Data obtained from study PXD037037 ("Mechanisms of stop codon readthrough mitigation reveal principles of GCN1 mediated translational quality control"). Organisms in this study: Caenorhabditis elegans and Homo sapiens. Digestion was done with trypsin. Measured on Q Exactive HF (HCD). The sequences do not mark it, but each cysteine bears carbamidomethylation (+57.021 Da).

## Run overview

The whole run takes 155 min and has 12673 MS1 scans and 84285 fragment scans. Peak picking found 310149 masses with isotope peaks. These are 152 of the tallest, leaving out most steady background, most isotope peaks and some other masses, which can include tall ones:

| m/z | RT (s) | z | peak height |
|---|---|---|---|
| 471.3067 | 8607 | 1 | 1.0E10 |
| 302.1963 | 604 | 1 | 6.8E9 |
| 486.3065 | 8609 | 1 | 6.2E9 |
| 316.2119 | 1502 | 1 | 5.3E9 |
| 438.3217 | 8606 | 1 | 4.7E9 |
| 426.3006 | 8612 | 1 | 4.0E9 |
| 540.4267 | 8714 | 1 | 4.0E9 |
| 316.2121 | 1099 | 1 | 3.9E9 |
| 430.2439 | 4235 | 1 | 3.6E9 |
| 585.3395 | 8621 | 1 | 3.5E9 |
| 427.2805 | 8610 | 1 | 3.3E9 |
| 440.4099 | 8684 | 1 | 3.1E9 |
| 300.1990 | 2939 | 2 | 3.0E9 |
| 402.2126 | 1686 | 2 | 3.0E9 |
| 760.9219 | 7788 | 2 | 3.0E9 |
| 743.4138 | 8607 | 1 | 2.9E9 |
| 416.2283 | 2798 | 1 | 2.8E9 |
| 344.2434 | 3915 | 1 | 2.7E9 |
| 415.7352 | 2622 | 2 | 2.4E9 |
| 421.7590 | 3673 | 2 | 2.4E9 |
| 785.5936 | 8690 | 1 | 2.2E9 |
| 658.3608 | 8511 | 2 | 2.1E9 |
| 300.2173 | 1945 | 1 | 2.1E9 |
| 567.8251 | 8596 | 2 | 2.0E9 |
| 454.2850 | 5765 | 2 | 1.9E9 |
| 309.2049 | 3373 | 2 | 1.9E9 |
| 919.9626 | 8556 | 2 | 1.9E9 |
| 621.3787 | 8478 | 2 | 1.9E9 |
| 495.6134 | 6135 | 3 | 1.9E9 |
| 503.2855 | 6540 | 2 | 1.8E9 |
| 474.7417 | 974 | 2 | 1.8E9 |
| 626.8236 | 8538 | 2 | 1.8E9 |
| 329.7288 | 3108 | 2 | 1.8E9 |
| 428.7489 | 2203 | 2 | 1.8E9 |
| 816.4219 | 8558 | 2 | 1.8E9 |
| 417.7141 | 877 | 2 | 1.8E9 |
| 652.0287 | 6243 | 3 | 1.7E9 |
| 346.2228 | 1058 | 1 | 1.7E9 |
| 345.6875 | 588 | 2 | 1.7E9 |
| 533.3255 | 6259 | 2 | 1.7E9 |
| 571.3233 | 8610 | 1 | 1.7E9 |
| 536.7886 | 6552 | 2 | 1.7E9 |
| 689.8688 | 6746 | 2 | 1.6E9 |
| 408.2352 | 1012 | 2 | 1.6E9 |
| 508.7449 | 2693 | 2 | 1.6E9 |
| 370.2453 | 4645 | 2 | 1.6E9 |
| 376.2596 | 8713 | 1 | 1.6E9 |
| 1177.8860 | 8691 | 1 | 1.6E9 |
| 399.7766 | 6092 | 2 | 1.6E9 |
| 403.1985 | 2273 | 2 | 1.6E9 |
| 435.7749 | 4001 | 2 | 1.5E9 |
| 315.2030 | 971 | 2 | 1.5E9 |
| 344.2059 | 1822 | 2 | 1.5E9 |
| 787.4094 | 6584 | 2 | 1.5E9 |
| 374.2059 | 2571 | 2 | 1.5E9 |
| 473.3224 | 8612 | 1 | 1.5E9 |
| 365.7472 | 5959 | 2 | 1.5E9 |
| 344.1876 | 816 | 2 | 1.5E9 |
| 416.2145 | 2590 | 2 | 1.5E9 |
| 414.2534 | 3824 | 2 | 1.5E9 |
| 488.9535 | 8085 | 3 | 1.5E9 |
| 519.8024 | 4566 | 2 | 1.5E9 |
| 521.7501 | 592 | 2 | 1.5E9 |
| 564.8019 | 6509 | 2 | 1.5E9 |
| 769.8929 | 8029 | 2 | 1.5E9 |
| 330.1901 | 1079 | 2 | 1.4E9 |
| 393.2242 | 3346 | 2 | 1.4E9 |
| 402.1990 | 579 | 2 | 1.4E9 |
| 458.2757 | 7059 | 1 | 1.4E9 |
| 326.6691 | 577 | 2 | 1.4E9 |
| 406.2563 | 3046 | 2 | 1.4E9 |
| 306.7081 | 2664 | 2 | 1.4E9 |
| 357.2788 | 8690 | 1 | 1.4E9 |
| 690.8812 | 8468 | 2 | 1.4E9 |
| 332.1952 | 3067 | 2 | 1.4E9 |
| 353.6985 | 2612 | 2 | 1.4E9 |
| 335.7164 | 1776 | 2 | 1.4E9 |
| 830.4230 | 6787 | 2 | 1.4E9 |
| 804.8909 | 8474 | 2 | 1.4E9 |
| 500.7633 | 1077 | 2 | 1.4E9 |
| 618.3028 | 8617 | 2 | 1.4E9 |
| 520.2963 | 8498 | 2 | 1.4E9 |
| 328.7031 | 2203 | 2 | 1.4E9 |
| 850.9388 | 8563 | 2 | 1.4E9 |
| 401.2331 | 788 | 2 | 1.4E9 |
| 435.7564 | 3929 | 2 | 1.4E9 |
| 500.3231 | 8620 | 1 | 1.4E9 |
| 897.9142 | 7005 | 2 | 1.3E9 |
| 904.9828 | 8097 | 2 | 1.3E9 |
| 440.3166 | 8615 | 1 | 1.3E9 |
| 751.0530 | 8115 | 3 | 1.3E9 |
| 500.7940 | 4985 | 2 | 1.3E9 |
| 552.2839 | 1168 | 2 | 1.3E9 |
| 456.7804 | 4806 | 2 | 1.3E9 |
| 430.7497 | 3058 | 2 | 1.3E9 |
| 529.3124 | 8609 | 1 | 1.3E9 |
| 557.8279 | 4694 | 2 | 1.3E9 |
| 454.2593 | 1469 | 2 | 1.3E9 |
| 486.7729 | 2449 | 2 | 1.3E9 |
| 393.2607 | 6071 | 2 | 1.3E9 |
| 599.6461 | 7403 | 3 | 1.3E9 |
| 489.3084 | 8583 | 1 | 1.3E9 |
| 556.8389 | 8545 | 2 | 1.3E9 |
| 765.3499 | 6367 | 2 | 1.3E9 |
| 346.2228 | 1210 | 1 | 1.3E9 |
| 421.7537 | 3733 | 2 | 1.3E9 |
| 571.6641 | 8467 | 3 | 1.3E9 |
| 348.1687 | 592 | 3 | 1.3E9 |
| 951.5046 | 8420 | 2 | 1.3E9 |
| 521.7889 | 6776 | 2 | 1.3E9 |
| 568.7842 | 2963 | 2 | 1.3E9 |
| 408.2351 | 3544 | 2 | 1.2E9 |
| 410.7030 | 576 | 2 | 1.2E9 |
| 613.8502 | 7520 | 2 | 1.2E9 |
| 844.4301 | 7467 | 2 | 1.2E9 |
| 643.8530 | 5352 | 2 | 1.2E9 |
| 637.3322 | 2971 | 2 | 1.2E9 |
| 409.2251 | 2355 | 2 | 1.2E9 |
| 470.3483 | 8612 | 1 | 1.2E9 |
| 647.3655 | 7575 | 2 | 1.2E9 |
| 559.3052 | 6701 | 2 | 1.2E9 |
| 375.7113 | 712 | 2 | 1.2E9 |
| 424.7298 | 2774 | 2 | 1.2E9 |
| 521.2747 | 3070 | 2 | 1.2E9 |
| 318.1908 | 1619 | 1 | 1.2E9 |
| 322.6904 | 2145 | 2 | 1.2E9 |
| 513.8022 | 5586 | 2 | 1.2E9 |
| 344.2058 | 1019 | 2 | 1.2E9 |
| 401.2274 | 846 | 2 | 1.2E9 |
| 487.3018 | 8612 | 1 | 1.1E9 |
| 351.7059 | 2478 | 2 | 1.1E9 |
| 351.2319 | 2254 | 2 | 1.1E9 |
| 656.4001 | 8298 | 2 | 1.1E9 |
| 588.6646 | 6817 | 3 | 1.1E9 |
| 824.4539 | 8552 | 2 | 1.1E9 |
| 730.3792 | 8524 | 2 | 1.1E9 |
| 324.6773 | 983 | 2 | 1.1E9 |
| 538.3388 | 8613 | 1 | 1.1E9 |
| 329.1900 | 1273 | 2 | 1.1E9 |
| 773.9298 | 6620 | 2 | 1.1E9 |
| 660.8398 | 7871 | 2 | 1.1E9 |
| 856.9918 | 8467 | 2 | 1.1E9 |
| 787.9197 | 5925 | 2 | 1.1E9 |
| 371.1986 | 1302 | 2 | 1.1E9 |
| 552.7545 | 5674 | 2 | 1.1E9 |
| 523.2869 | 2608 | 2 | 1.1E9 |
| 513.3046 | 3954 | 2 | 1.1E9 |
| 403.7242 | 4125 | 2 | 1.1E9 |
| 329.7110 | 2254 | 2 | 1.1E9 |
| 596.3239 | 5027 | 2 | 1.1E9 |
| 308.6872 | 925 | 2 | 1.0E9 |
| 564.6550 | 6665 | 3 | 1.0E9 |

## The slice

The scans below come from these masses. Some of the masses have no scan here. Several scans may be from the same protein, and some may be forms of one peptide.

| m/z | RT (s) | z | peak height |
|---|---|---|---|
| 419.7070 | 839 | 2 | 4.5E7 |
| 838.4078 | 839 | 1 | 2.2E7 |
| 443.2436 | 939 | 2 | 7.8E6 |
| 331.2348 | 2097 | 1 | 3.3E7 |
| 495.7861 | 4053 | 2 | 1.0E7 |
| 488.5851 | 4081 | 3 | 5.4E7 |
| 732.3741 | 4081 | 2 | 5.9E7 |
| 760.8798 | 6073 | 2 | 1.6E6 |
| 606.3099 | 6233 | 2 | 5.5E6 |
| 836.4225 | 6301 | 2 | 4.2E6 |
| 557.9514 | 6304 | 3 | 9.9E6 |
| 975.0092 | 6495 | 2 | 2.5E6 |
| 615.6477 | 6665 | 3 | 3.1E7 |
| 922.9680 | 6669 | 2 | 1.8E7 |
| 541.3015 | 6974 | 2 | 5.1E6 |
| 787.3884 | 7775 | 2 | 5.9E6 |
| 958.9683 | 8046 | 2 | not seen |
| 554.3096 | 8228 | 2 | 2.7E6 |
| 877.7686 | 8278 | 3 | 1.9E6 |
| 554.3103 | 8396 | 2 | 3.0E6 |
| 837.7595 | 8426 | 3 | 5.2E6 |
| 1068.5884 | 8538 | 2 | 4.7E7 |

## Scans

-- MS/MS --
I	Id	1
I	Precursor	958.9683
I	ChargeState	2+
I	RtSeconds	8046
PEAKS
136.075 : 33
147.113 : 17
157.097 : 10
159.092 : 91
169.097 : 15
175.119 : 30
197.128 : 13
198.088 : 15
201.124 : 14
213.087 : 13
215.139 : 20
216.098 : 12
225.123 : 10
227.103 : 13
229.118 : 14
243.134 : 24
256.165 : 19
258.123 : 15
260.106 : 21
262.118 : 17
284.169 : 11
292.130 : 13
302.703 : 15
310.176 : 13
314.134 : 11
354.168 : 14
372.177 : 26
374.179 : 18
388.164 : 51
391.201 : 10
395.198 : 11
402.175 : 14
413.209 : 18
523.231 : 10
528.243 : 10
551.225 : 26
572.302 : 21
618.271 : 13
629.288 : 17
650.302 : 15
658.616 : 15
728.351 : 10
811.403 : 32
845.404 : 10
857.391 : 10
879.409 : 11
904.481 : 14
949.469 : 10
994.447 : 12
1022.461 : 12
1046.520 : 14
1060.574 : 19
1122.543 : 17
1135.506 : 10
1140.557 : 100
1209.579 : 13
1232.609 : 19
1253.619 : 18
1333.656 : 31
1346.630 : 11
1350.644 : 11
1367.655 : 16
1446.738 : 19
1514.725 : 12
Candidate: GSAWFNLPATELTDEHK via the M+1 peak
Confidence: near certain
Explained peaks: 147.11: y1 | 159.09: immonium W | 198.09: b3-H2O | 216.10: b3 | 284.17: y2 | 374.18: a4 | 395.20: y3-H2O | 402.18: b4 | 413.21: y3 | 528.24: y4 | 629.29: y5 | 949.47: precursor-H2O²⁺ | 1122.54: y10-H2O | 1140.56: y10 | 1253.62: y11 | 1350.64: y12-NH3 | 1367.66: y12 | 1514.73: y13

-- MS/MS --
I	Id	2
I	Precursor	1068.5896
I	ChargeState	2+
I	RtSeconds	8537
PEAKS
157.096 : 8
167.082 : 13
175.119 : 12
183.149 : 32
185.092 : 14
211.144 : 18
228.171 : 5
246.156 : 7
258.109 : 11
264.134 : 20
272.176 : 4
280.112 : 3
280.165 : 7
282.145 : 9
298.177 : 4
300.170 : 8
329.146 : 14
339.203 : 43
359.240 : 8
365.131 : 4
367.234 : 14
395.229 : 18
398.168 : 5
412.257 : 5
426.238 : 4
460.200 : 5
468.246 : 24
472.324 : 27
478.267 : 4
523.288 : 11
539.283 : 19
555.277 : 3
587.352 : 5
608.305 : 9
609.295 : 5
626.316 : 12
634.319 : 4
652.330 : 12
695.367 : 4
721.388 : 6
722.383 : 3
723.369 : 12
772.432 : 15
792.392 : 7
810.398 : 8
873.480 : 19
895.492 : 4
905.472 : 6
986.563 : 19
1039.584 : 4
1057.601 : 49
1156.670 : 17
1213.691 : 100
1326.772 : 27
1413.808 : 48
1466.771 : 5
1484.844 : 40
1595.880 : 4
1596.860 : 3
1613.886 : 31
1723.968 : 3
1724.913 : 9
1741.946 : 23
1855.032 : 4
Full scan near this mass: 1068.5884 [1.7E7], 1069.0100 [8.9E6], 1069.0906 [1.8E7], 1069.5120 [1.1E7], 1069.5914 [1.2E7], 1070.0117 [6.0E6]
Candidate: unknown

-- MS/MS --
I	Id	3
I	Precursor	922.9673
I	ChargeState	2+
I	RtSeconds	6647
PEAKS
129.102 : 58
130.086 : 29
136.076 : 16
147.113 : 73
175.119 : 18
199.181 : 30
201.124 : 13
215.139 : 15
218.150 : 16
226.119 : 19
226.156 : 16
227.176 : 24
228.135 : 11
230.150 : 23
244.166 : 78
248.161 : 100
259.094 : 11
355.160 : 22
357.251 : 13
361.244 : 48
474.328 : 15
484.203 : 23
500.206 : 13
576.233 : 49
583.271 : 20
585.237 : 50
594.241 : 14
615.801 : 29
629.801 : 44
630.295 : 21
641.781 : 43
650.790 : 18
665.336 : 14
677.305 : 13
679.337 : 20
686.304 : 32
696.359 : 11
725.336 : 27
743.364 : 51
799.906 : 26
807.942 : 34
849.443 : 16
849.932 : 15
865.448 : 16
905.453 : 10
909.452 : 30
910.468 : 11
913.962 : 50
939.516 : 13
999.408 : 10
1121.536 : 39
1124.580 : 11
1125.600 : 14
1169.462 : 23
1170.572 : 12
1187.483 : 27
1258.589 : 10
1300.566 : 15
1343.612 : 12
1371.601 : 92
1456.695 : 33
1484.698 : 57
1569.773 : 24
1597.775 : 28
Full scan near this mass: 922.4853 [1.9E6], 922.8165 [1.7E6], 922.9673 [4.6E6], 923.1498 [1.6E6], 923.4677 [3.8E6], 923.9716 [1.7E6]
Candidate: DDEPERDAATSLAIITK
Confidence: very likely
Explained peaks: 129.10: y1-H2O | 130.09: y1-NH3 | 147.11: y1 | 199.18: internal II-CO | 201.12: internal SL | 215.14: internal IT | 227.18: internal II | 230.15: y2-H2O | 248.16: y2 | 361.24: y3 | 474.33: y4 | 500.21: b9²⁺ | 585.24: b11-H2O²⁺ | 594.24: b11²⁺ | 641.78: b12-H2O²⁺ | 650.79: b12²⁺ | 677.31: b13-H2O²⁺ | 686.30: b13²⁺ | 807.94: y15²⁺ | 865.45: y16²⁺ | 913.96: precursor-H2O²⁺ | 999.41: b9 | 1169.46: b11-H2O | 1187.48: b11 | 1300.57: b12 | 1343.61: a13 | 1371.60: b13 | 1456.70: a14 | 1484.70: b14 | 1569.77: a15 | 1597.78: b15

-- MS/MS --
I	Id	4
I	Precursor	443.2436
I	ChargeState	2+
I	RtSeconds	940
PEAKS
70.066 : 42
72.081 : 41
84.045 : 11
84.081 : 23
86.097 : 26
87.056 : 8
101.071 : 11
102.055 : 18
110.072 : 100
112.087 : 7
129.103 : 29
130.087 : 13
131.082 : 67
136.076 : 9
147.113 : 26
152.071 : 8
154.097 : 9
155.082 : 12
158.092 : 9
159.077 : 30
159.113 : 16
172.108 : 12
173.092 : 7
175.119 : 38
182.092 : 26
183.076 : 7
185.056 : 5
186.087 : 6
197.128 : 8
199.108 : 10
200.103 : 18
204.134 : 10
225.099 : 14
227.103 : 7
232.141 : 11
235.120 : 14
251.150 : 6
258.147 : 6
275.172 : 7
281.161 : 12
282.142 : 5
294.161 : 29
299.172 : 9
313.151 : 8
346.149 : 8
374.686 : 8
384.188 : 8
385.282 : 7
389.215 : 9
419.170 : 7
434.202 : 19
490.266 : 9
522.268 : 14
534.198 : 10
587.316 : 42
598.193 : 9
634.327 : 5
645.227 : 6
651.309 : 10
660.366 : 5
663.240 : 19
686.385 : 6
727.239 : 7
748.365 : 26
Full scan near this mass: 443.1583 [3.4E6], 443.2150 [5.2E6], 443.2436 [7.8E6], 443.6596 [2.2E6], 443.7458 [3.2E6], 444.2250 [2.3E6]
Candidate: QAVPTNAGK
Confidence: near certain
Explained peaks: 70.07: immonium P | 72.08: immonium V | 84.05: immonium Q-NH3 | 84.08: immonium K-NH3 | 87.06: immonium N | 101.07: a1 | 129.10: y1-H2O | 130.09: y1-NH3 | 147.11: y1 | 172.11: a2 | 182.09: b2-H2O | 183.08: b2-NH3 | 200.10: b2 | 204.13: y2 | 258.15: y3-NH3 | 275.17: y3 | 281.16: b3-H2O | 282.14: b3-NH3 | 294.16: y6²⁺ | 299.17: b3 | 313.15: internal PTN | 384.19: internal PTNA | 389.22: y4 | 490.27: y5 | 587.32: y6 | 686.39: y7

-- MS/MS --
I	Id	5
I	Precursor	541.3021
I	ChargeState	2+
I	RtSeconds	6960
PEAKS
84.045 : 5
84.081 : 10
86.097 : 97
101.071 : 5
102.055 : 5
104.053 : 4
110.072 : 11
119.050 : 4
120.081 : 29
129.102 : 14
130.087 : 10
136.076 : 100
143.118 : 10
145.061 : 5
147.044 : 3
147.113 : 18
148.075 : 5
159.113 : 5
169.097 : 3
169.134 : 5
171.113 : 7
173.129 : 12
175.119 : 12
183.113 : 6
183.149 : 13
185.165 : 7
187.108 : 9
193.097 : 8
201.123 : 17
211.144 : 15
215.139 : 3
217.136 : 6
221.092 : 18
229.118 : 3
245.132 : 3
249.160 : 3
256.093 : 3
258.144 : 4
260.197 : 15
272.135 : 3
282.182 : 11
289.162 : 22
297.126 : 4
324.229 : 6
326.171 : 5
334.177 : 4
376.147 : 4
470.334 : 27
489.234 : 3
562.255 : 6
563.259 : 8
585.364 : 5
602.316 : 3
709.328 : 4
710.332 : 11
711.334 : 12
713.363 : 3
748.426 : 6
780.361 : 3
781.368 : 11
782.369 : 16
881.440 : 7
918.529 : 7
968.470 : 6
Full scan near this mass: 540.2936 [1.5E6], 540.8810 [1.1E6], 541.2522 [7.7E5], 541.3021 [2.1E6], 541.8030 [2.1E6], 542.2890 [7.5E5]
Candidate: YGLYDPILK
Confidence: near certain
Explained peaks: 84.08: immonium K-NH3 | 86.10: immonium L/I | 129.10: y1-H2O | 130.09: y1-NH3 | 136.08: immonium Y | 143.12: internal GL-CO | 147.11: y1 | 171.11: internal GL | 183.15: internal PI-CO | 193.10: a2 | 211.14: internal PI | 221.09: b2 | 260.20: y2 | 324.23: internal PIL | 326.17: internal DPI | 334.18: b3 | 470.33: y4 | 489.23: internal LYDP | 585.36: y5 | 748.43: y6 | 918.53: y8

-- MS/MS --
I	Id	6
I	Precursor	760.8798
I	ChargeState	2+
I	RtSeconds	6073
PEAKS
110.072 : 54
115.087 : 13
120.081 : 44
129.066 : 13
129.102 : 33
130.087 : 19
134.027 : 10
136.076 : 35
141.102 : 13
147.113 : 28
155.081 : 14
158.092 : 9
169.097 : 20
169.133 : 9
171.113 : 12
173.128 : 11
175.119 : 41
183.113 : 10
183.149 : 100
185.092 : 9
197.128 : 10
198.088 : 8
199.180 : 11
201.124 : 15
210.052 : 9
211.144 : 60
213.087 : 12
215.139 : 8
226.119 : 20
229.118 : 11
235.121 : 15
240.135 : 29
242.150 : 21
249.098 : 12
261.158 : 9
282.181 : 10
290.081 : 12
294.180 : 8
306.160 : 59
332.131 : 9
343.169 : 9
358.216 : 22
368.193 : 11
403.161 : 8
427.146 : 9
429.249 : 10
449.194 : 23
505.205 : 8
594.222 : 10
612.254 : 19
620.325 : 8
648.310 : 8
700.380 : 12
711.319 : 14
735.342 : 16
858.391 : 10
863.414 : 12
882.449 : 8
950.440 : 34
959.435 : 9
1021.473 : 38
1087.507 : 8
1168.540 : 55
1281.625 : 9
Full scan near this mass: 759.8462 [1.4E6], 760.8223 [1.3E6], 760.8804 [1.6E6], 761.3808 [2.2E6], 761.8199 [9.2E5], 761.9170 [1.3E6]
Candidate: AAPIFASQSNLDMR
Confidence: near certain
Explained peaks: 115.09: a2 | 120.08: immonium F | 158.09: y1-NH3 | 175.12: y1 | 240.14: b3 | 282.18: internal API | 306.16: y2 | 429.25: internal APIF | 648.31: y5 | 735.34: y6 | 863.41: y7 | 950.44: y8 | 1021.47: y9 | 1168.54: y10 | 1281.63: y11

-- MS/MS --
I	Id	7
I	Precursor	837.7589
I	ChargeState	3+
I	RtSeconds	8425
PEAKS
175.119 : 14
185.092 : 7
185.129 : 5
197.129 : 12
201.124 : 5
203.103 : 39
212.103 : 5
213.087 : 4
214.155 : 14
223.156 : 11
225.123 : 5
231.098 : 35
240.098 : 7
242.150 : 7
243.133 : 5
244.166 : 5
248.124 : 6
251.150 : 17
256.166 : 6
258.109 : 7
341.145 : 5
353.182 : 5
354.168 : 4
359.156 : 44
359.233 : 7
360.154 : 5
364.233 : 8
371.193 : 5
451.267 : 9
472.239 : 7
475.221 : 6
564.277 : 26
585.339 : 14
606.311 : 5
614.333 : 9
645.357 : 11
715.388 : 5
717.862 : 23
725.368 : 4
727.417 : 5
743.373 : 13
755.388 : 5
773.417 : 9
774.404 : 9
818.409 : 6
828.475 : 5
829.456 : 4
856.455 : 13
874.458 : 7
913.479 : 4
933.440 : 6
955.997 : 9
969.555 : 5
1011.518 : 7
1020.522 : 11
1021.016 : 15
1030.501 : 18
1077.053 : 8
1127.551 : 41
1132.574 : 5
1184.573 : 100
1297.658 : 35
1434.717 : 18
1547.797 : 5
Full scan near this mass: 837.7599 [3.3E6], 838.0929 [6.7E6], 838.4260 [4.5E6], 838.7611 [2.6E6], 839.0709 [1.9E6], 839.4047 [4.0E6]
Candidate: TEQIEYSLLHIGPPCSTPEALR
Confidence: near certain
Explained peaks: 175.12: y1 | 185.13: internal AL | 201.12: internal SL | 203.10: a2 | 213.09: b2-H2O | 214.16: internal QI-CO | 223.16: internal LH-CO | 225.12: internal IE-H2O | 231.10: b2 | 240.10: internal EQ-H2O | 242.15: internal QI | 243.13: internal IE | 251.15: internal LH | 258.11: internal EQ | 341.15: b3-H2O | 353.18: internal EQI-H2O | 359.16: b3 | 364.23: internal LLH | 371.19: internal EQI | 451.27: internal SLLH | 472.24: b4 | 564.28: y10²⁺ | 585.34: y5 | 717.86: y13²⁺ | 773.42: y7 | 774.40: y14²⁺ | 874.46: y16²⁺ | 933.44: y8 | 956.00: y17²⁺ | 1011.52: y18-H2O²⁺ | 1020.52: y18²⁺ | 1021.02: y18²⁺ isotope | 1030.50: y9 | 1077.05: y19²⁺ | 1127.55: y10 | 1132.57: y20-NH3²⁺ | 1184.57: y11 | 1297.66: y12 | 1434.72: y13 | 1547.80: y14

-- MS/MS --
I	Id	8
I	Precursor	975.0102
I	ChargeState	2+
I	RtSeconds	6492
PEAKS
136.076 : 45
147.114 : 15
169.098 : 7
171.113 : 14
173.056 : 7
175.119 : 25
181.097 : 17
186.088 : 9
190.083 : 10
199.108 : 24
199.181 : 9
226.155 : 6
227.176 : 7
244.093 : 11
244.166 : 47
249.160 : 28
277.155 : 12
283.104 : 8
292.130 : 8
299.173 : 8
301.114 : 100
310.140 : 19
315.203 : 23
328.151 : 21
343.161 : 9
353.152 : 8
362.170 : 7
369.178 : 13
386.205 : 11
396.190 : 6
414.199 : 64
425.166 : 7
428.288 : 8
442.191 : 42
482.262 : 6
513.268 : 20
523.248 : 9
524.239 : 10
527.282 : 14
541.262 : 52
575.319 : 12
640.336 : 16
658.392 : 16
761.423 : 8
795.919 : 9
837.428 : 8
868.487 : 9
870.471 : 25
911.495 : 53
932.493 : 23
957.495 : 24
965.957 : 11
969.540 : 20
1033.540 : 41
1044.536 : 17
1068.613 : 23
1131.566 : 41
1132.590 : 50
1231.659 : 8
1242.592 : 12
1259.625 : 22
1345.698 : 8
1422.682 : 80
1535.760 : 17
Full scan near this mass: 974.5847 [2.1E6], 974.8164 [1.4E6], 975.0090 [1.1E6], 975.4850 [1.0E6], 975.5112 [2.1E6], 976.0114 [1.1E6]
Candidate: LYPTENVVTGNSVM(+15.99)IAPK
Confidence: near certain
Explained peaks: 136.08: immonium Y | 147.11: y1 | 226.16: y2-H2O | 244.17: y2 | 249.16: a2 | 277.16: b2 | 310.14: internal PTE-H2O | 315.20: y3 | 328.15: internal PTE | 343.16: internal ENV | 362.17: internal YPT | 428.29: y4 | 442.19: internal PTEN | 541.26: internal PTENV | 575.32: y5 | 761.42: y7 | 868.49: y9-CH4SO | 932.49: y9 | 969.54: y10-CH4SO | 1033.54: y10 | 1132.59: y11 | 1231.66: y12 | 1345.70: y13

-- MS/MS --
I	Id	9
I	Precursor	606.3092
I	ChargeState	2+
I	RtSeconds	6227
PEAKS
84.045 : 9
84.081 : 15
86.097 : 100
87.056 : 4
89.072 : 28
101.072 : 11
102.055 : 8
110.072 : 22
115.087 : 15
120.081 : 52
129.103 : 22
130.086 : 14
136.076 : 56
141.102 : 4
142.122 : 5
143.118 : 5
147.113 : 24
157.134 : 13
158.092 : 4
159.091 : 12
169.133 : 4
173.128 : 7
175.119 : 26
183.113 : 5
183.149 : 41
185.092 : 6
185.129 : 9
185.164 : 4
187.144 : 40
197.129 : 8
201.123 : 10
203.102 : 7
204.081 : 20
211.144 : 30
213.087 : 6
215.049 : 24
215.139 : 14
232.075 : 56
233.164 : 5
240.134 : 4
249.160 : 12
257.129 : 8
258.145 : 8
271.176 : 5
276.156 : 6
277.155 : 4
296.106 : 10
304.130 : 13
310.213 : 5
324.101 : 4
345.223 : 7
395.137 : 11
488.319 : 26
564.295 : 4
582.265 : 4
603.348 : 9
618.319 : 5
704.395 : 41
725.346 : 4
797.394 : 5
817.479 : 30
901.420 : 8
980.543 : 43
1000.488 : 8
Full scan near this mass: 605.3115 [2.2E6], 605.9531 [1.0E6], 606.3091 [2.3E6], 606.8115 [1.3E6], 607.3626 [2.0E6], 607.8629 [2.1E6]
Candidate: ACYITDSILR
Confidence: near certain
Explained peaks: 86.10: immonium L/I | 136.08: immonium Y | 158.09: y1-NH3 | 173.13: internal SI-CO | 175.12: y1 | 183.11: internal SI-H2O | 187.14: internal IT-CO | 197.13: internal IT-H2O | 201.12: internal SI | 204.08: a2 | 215.14: internal IT | 232.08: b2 | 249.16: internal YI-CO | 271.18: y2-NH3 | 277.16: internal YI | 296.11: internal CY-CO | 324.10: internal CY | 395.14: b3 | 488.32: y4 | 603.35: y5 | 704.40: y6 | 817.48: y7 | 980.54: y8

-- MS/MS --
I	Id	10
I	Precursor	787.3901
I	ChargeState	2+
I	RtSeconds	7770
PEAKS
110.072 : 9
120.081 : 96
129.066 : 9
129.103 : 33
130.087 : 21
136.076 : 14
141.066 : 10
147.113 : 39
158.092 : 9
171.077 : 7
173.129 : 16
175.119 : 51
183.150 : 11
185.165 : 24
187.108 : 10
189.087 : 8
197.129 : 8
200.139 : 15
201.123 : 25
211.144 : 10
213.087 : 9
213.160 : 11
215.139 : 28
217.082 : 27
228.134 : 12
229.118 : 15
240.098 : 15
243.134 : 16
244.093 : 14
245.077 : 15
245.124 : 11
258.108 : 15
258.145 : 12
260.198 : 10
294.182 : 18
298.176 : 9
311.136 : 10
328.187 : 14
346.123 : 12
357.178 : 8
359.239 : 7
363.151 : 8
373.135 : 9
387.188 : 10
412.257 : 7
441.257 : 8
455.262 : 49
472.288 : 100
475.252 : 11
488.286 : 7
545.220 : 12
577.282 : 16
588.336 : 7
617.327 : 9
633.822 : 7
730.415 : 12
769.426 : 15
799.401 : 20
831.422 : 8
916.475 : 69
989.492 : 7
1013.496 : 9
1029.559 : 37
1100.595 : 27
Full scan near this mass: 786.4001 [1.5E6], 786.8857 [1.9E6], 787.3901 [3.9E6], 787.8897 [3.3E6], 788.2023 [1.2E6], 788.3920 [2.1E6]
Candidate: TDEQALGEIEEAIR
Confidence: near certain
Explained peaks: 158.09: y1-NH3 | 175.12: y1 | 189.09: a2 | 217.08: b2 | 346.12: b3 | 359.24: y3 | 373.14: internal DEQ | 488.29: y4 | 545.22: b5 | 617.33: y5 | 730.42: y6 | 916.48: y8 | 1029.56: y9 | 1100.60: y10

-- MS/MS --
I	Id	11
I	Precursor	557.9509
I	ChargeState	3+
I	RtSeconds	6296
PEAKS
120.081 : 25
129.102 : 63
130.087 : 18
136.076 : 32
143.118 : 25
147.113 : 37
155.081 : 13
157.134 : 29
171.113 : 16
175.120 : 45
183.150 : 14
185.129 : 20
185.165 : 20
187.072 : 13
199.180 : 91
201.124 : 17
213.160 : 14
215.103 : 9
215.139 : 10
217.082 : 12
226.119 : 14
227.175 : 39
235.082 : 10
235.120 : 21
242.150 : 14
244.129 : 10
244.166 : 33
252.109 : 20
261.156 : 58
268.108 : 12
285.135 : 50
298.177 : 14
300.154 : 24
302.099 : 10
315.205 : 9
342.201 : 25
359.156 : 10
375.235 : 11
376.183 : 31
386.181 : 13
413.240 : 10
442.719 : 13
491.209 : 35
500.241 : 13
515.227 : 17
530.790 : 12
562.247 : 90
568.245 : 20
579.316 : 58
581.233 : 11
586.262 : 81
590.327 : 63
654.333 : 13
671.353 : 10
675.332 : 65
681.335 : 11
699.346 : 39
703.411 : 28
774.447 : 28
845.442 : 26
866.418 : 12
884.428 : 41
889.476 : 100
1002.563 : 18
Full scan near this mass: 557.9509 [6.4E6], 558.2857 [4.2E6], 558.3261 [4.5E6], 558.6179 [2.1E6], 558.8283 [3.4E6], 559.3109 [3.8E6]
Candidate: FHTEALQGLLADDNK
Confidence: near certain
Explained peaks: 120.08: immonium F | 129.10: y1-H2O | 130.09: y1-NH3 | 143.12: internal GL-CO | 147.11: y1 | 157.13: internal AL-CO | 171.11: internal GL | 185.13: internal AL | 187.07: internal AD | 242.15: internal LQ | 244.13: y2-NH3 | 261.16: y2 | 285.14: b2 | 300.15: internal LAD | 302.10: internal ADD | 359.16: y3-NH3 | 376.18: y3 | 386.18: b3 | 442.72: b8²⁺ | 491.21: y4 | 515.23: b4 | 562.25: y5 | 579.32: y11²⁺ | 586.26: b5 | 671.35: a6 | 675.33: y6 | 681.34: b6-H2O | 699.35: b6 | 845.44: y8 | 866.42: b8-H2O | 884.43: b8
Another precursor seems to contribute: ILDALSASGLR, 2+, precursor 558.33. Ions: 175.12: y1 | 227.18: b2 | 342.20: b3 | 413.24: b4 | 590.33: y6 | 703.41: y7 | 774.45: y8 | 889.48: y9 | 1002.56: y10

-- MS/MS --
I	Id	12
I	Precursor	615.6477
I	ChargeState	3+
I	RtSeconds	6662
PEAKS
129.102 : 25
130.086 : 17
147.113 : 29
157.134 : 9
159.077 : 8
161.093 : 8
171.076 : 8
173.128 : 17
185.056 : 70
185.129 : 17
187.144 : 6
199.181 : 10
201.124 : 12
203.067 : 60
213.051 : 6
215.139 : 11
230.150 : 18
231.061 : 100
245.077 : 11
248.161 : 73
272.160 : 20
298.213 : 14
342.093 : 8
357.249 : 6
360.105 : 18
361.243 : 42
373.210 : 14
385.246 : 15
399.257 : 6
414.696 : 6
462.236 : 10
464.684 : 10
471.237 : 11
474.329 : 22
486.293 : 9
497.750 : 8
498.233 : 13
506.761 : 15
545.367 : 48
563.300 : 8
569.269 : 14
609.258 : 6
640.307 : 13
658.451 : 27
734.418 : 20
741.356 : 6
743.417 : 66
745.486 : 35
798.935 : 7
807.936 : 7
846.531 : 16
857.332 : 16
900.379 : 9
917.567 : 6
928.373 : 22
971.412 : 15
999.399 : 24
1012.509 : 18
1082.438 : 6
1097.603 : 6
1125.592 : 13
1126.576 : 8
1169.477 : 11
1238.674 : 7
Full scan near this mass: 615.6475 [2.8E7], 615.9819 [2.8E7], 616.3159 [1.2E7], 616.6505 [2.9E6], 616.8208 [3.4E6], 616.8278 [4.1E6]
Same neutral mass as scan 3, at another charge and at about the same time. Shared peaks include scan 3's b9, y1, y2, y3, y4 and y15²⁺.
Candidate: DDEPERDAATSLAIITK
Confidence: near certain
Explained peaks: 129.10: y1-H2O | 130.09: y1-NH3 | 147.11: y1 | 157.13: internal LA-CO | 173.13: internal SL-CO | 185.13: internal LA | 187.14: internal IT-CO | 201.12: internal SL | 203.07: a2 | 213.05: b2-H2O | 215.14: internal IT | 230.15: y2-H2O | 231.06: b2 | 245.08: internal DE | 248.16: y2 | 272.16: internal SLA | 298.21: internal LAI | 342.09: b3-H2O | 360.11: b3 | 361.24: y3 | 373.21: internal ATSL | 385.25: internal SLAI | 399.26: internal AIIT | 464.68: b8²⁺ | 474.33: y4 | 486.29: y10-NH3²⁺ | 498.23: internal PERD | 545.37: y5 | 569.27: internal PERDA | 640.31: internal PERDAA | 658.45: y6 | 734.42: y14-H2O²⁺ | 743.42: y14²⁺ | 745.49: y7 | 798.94: y15-H2O²⁺ | 807.94: y15²⁺ | 846.53: y8 | 857.33: b7 | 917.57: y9 | 928.37: b8 | 971.41: a9 | 999.40: b9 | 1082.44: b10-H2O | 1169.48: b11-H2O

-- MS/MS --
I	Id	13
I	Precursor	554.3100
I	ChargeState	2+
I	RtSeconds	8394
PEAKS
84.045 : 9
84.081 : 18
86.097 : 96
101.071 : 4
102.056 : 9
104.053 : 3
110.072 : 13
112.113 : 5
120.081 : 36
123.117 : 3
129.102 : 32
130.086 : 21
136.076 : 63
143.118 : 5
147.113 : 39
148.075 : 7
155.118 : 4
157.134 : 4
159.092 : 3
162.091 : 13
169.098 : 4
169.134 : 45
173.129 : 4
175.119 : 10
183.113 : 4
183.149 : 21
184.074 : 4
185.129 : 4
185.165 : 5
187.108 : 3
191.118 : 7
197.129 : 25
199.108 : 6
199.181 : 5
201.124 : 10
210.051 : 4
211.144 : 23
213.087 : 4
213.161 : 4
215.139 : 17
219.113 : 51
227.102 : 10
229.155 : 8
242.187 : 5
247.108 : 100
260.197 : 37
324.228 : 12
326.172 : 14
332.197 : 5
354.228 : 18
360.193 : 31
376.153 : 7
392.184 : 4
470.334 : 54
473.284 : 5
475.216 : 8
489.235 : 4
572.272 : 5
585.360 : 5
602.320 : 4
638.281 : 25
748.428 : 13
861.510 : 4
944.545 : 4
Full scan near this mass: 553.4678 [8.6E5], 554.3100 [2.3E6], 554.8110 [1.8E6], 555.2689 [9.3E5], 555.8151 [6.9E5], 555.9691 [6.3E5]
Relative to scan 5, the neutral mass is about 26.02 Da heavier. Shared peaks include scan 5's y1, y2, y4, y5 and y6. Shifted by that mass: scan 5's b2 to 247.11, b3 to 360.19.
Candidate: (+26.02)-YGLYDPILK
Confidence: likely
Explained peaks: 84.08: immonium K-NH3 | 86.10: immonium L/I | 129.10: y1-H2O | 130.09: y1-NH3 | 136.08: immonium Y | 147.11: y1 | 162.09: a1 | 183.15: internal PI-CO | 211.14: internal PI | 213.09: internal DP | 219.11: a2 | 242.19: y2-H2O | 247.11: b2 | 260.20: y2 | 324.23: internal PIL | 326.17: internal DPI | 332.20: a3 | 360.19: b3 | 376.15: internal YDP | 392.18: internal LYD | 470.33: y4 | 489.24: internal LYDP | 585.36: y5 | 638.28: b5 | 748.43: y6 | 861.51: y7

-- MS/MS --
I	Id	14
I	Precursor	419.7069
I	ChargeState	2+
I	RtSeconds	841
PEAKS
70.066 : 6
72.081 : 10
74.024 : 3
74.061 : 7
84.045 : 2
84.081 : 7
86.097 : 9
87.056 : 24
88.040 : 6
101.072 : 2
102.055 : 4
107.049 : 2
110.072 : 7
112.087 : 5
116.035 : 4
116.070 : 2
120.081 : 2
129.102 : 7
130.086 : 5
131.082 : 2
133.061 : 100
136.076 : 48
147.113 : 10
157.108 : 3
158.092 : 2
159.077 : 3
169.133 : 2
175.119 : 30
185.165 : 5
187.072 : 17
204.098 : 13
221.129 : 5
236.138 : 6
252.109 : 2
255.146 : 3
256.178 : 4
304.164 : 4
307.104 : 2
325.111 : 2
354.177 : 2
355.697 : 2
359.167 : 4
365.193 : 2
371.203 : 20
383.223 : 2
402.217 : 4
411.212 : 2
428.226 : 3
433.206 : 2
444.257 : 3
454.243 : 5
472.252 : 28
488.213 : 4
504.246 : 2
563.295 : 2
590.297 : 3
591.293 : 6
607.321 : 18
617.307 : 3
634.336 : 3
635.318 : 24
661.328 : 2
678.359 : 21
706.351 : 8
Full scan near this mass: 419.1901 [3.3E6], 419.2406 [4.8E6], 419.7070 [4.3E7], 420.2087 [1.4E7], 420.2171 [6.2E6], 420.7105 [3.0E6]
Candidate: RVDTYAN
Confidence: very likely
Explained peaks: 72.08: immonium V | 74.06: immonium T | 87.06: immonium N | 88.04: immonium D | 112.09: immonium R-NH3 | 116.04: y1-NH3 | 133.06: y1 | 136.08: immonium Y | 187.07: y2-NH3 | 204.10: y2 | 256.18: b2 | 354.18: b3-NH3 | 371.20: b3 | 444.26: a4 | 454.24: b4-H2O | 472.25: b4 | 607.32: a5 | 617.31: b5-H2O | 635.32: b5 | 678.36: a6 | 706.35: b6

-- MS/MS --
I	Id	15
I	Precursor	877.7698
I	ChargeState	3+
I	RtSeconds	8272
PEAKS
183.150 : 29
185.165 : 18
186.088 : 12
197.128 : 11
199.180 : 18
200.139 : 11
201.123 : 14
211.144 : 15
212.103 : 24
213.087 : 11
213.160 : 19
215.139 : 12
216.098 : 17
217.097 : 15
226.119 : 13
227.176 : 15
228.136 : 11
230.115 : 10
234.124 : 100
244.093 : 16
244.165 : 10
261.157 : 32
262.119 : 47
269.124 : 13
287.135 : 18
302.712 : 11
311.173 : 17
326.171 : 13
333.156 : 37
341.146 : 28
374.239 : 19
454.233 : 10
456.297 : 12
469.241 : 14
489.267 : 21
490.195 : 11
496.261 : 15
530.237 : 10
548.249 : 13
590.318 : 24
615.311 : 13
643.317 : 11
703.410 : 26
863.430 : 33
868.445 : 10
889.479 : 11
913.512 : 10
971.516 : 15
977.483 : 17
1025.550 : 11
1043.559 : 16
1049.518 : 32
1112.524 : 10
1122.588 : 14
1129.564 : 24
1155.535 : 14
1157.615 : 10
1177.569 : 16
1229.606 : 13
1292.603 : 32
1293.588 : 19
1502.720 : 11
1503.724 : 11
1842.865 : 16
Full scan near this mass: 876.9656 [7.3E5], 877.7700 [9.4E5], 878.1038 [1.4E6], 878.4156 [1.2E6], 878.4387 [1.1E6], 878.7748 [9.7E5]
Candidate: NFANTIKPDQPIDQWCLTDLNK
Confidence: near certain
Explained peaks: 183.15: internal PI-CO | 186.09: internal AN | 197.13: internal TI-H2O | 200.14: internal LN-CO | 211.14: internal PI | 213.09: internal PD | 215.14: internal TI | 216.10: internal NT | 226.12: internal QP | 228.14: internal LN | 234.12: a2 | 244.09: internal DQ | 261.16: y2 | 262.12: b2 | 269.12: internal ANT-H2O | 287.14: internal ANT | 326.17: internal PID | 333.16: b3 | 341.15: internal PDQ | 374.24: y3 | 454.23: internal DQPI | 469.24: internal KPDQ | 489.27: y4 | 490.20: internal CLTD | 530.24: b5-H2O | 548.25: b5 | 590.32: y5 | 643.32: b6-H2O | 703.41: y6 | 863.43: y7 | 977.48: y16-NH3²⁺ | 1049.52: y8 | 1112.52: b10-NH3 | 1129.56: b10 | 1177.57: y9 | 1292.60: y10 | 1502.72: y12 | 1503.72: y12 isotope | 1842.87: y15

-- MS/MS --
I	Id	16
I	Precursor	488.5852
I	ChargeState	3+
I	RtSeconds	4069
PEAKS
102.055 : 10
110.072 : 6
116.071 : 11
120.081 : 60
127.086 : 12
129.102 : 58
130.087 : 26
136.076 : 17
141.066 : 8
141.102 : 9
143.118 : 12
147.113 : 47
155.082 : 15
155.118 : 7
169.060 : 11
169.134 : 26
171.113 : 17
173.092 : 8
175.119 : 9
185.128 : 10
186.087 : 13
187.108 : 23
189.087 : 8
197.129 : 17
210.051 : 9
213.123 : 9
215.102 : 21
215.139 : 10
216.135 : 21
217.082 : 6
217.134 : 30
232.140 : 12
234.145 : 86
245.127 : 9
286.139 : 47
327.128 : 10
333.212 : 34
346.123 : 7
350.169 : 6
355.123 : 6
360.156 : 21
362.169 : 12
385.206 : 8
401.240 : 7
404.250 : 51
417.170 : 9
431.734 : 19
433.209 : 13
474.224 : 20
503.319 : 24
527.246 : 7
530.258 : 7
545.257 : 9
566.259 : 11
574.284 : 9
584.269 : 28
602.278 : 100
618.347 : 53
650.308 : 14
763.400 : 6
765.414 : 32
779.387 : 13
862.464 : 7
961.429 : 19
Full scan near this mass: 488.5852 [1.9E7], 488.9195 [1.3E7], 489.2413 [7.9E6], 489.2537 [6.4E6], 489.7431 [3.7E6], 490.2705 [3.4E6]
Candidate: KSEEAGPFDVAVSK
Confidence: near certain
Explained peaks: 102.06: immonium E | 120.08: immonium F | 127.09: internal GP-CO | 129.10: y1-H2O | 130.09: y1-NH3 | 143.12: internal VA-CO | 147.11: y1 | 155.08: internal GP | 171.11: internal VA | 173.09: b3²⁺ | 187.11: internal VS | 189.09: internal SE-CO | 215.10: internal DV | 216.14: b2 | 217.08: internal SE | 217.13: internal PF-CO | 234.15: y2 | 245.13: internal PF | 286.14: internal DVA | 333.21: y3 | 346.12: internal SEE | 350.17: b7²⁺ | 360.16: internal PFD | 362.17: internal FDV | 385.21: internal DVAV | 404.25: y4 | 431.73: y8²⁺ | 433.21: internal FDVA | 474.22: b4 | 503.32: y5 | 527.25: b5-H2O | 530.26: internal PFDVA | 545.26: b5 | 574.28: a6 | 584.27: b6-H2O | 602.28: b6 | 618.35: y6 | 650.31: b13-H2O²⁺ | 765.41: y7 | 862.46: y8 | 961.43: b9

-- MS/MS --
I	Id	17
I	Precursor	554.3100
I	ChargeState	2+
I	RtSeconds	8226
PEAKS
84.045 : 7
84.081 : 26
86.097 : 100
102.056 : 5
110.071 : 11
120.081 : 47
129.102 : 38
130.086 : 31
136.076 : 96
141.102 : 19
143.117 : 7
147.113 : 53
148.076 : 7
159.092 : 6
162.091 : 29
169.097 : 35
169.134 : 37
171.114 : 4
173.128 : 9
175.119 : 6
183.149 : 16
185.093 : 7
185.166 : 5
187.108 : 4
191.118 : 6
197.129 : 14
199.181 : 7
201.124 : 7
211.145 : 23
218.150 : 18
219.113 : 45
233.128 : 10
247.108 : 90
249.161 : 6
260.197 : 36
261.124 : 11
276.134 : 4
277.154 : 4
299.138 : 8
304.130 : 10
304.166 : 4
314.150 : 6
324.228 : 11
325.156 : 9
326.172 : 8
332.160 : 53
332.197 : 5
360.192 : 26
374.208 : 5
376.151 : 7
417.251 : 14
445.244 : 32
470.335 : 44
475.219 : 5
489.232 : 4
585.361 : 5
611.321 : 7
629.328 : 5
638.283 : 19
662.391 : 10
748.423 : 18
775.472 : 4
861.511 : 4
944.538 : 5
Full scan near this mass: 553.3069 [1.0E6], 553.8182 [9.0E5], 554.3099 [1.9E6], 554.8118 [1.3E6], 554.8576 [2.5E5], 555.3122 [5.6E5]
Compared with scan 5, the neutral mass is about 26.02 Da heavier. Shared peaks include scan 5's y1, y2, y4, y5 and y6. Moved by the same mass: scan 5's b2 to 247.11, b3 to 360.19.
Candidate: (+26.02)-YGLYDPILK
Confidence: likely
Explained peaks: 84.08: immonium K-NH3 | 86.10: immonium L/I | 129.10: y1-H2O | 130.09: y1-NH3 | 136.08: immonium Y | 143.12: internal GL-CO | 147.11: y1 | 162.09: a1 | 171.11: internal GL | 183.15: internal PI-CO | 211.15: internal PI | 219.11: a2 | 247.11: b2 | 249.16: internal LY-CO | 260.20: y2 | 277.15: internal LY | 324.23: internal PIL | 326.17: internal DPI | 332.20: a3 | 360.19: b3 | 376.15: internal YDP | 470.34: y4 | 489.23: internal LYDP | 585.36: y5 | 638.28: b5 | 748.42: y6 | 861.51: y7

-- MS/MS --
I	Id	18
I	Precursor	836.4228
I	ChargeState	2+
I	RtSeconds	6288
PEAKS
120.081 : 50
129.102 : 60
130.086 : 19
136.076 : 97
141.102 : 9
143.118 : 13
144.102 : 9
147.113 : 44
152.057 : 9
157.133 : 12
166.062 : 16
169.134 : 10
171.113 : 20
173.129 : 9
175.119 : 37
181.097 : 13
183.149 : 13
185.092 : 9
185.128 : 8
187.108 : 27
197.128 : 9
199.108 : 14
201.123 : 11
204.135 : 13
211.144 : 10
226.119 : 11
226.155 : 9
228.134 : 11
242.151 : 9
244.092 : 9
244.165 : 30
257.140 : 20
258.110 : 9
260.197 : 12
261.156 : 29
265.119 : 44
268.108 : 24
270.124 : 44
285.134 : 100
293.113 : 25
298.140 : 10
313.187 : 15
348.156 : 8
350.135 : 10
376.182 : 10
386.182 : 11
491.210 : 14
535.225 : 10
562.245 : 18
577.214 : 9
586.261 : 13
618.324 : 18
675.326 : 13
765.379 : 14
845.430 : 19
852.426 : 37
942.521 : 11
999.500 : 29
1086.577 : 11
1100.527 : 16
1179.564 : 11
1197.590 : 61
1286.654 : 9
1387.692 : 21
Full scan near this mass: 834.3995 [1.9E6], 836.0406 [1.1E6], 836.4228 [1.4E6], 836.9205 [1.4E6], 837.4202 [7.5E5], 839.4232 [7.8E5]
Same neutral mass as scan 11, at another charge and at about the same time. The peaks in common include that scan's b5, y1, y2, y3, y4, y5, y6 and y8.
Candidate: FHTEALQGLLADDNK
Confidence: near certain
Explained peaks: 120.08: immonium F | 129.10: y1-H2O | 130.09: y1-NH3 | 147.11: y1 | 257.14: a2 | 261.16: y2 | 285.13: b2 | 313.19: internal ALQ | 376.18: y3 | 386.18: b3 | 491.21: y4 | 562.25: y5 | 586.26: b5 | 675.33: y6 | 845.43: y8 | 1086.58: y10 | 1286.65: y12 | 1387.69: y13

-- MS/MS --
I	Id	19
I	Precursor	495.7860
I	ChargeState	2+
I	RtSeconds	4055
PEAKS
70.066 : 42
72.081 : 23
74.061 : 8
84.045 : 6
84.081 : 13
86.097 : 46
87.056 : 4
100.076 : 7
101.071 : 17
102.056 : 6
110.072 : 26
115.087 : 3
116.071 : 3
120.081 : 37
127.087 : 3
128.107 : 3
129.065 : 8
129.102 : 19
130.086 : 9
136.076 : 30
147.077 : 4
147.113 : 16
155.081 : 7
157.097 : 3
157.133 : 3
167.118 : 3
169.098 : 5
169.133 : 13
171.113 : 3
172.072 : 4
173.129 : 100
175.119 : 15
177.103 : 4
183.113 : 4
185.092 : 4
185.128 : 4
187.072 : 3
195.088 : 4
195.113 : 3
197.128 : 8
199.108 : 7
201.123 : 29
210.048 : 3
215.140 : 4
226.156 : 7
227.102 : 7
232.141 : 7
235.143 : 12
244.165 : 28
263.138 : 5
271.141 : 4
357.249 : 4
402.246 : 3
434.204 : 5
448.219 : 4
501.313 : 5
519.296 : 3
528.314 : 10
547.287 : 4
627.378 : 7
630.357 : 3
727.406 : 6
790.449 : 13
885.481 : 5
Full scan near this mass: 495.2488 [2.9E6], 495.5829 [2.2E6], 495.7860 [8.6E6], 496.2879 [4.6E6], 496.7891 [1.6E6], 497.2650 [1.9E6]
Candidate: TVYVGNLPK
Confidence: near certain
Explained peaks: 70.07: immonium P | 72.08: immonium V | 74.06: a1 | 84.08: immonium K-NH3 | 86.10: immonium L/I | 87.06: immonium N | 129.10: y1-H2O | 130.09: y1-NH3 | 136.08: immonium Y | 147.11: y1 | 157.10: internal VG | 172.07: internal GN | 173.13: a2 | 183.11: b2-H2O | 201.12: b2 | 226.16: y2-H2O | 235.14: internal VY-CO | 244.17: y2 | 263.14: internal VY | 271.14: internal VGN | 357.25: y3 | 434.20: internal YVGN | 528.31: y5 | 627.38: y6 | 790.45: y7

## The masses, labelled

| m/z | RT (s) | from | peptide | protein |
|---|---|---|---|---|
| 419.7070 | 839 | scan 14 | RVDTYAN | kdp-1 |
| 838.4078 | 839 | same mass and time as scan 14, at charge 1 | RVDTYAN | kdp-1 |
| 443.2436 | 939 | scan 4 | QAVPTNAGK | kdp-1 |
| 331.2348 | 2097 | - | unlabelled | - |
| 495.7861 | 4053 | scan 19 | TVYVGNLPK | rsp-7 |
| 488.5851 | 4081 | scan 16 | KSEEAGPFDVAVSK | kdp-1 |
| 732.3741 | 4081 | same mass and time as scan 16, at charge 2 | KSEEAGPFDVAVSK | kdp-1 |
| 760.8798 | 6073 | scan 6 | AAPIFASQSNLDMR | unc-112 |
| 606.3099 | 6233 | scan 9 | ACYITDSILR | sqrd-1 |
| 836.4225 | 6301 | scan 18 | FHTEALQGLLADDNK | erfa-1 |
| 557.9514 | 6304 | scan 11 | FHTEALQGLLADDNK | erfa-1 |
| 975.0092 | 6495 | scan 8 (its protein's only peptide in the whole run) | LYPTENVVTGNSVM(+15.99)IAPK | Uncharacterized protein (O61747) (rests on one peptide) |
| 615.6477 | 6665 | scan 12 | DDEPERDAATSLAIITK | dct-16 |
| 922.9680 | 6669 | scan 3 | DDEPERDAATSLAIITK | dct-16 |
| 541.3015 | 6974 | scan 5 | YGLYDPILK | kdp-1 |
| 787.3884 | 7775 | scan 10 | TDEQALGEIEEAIR | rsp-7 |
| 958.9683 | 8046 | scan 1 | GSAWFNLPATELTDEHK via the M+1 peak | Fcf2 pre-rRNA processing C-terminal domain-containing protein (Q9N4U1) |
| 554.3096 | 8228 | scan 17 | (+26.02)-YGLYDPILK (uncertain) | kdp-1, if the peptide is right |
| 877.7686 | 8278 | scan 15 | NFANTIKPDQPIDQWCLTDLNK | pho-1 |
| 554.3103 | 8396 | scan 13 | (+26.02)-YGLYDPILK (uncertain) | kdp-1, if the peptide is right |
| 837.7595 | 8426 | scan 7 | TEQIEYSLLHIGPPCSTPEALR | sqrd-1 |
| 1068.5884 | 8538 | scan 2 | unlabelled | - |

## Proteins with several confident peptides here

- Scans 4, 5, 14 and 16: 4 peptides of KASH (Klarsicht/ANC-1/Syne Homology) Domain Protein (kdp-1, Q95PZ1). These scans cover residues 22-30, 72-80, 82-88 and 95-108 of its 145 residues. Scans 13 and 17 may belong here too.
- Scans 7 and 9: 2 peptides of FAD/NAD(P)-binding domain-containing protein (sqrd-1, O62133). These scans cover residues 176-185 and 305-326 of its 471 residues.
- Scans 10 and 19: 2 peptides of Probable splicing factor, arginine/serine-rich 7 (rsp-7, O01159). These scans cover residues 164-172 and 249-262 of its 452 residues.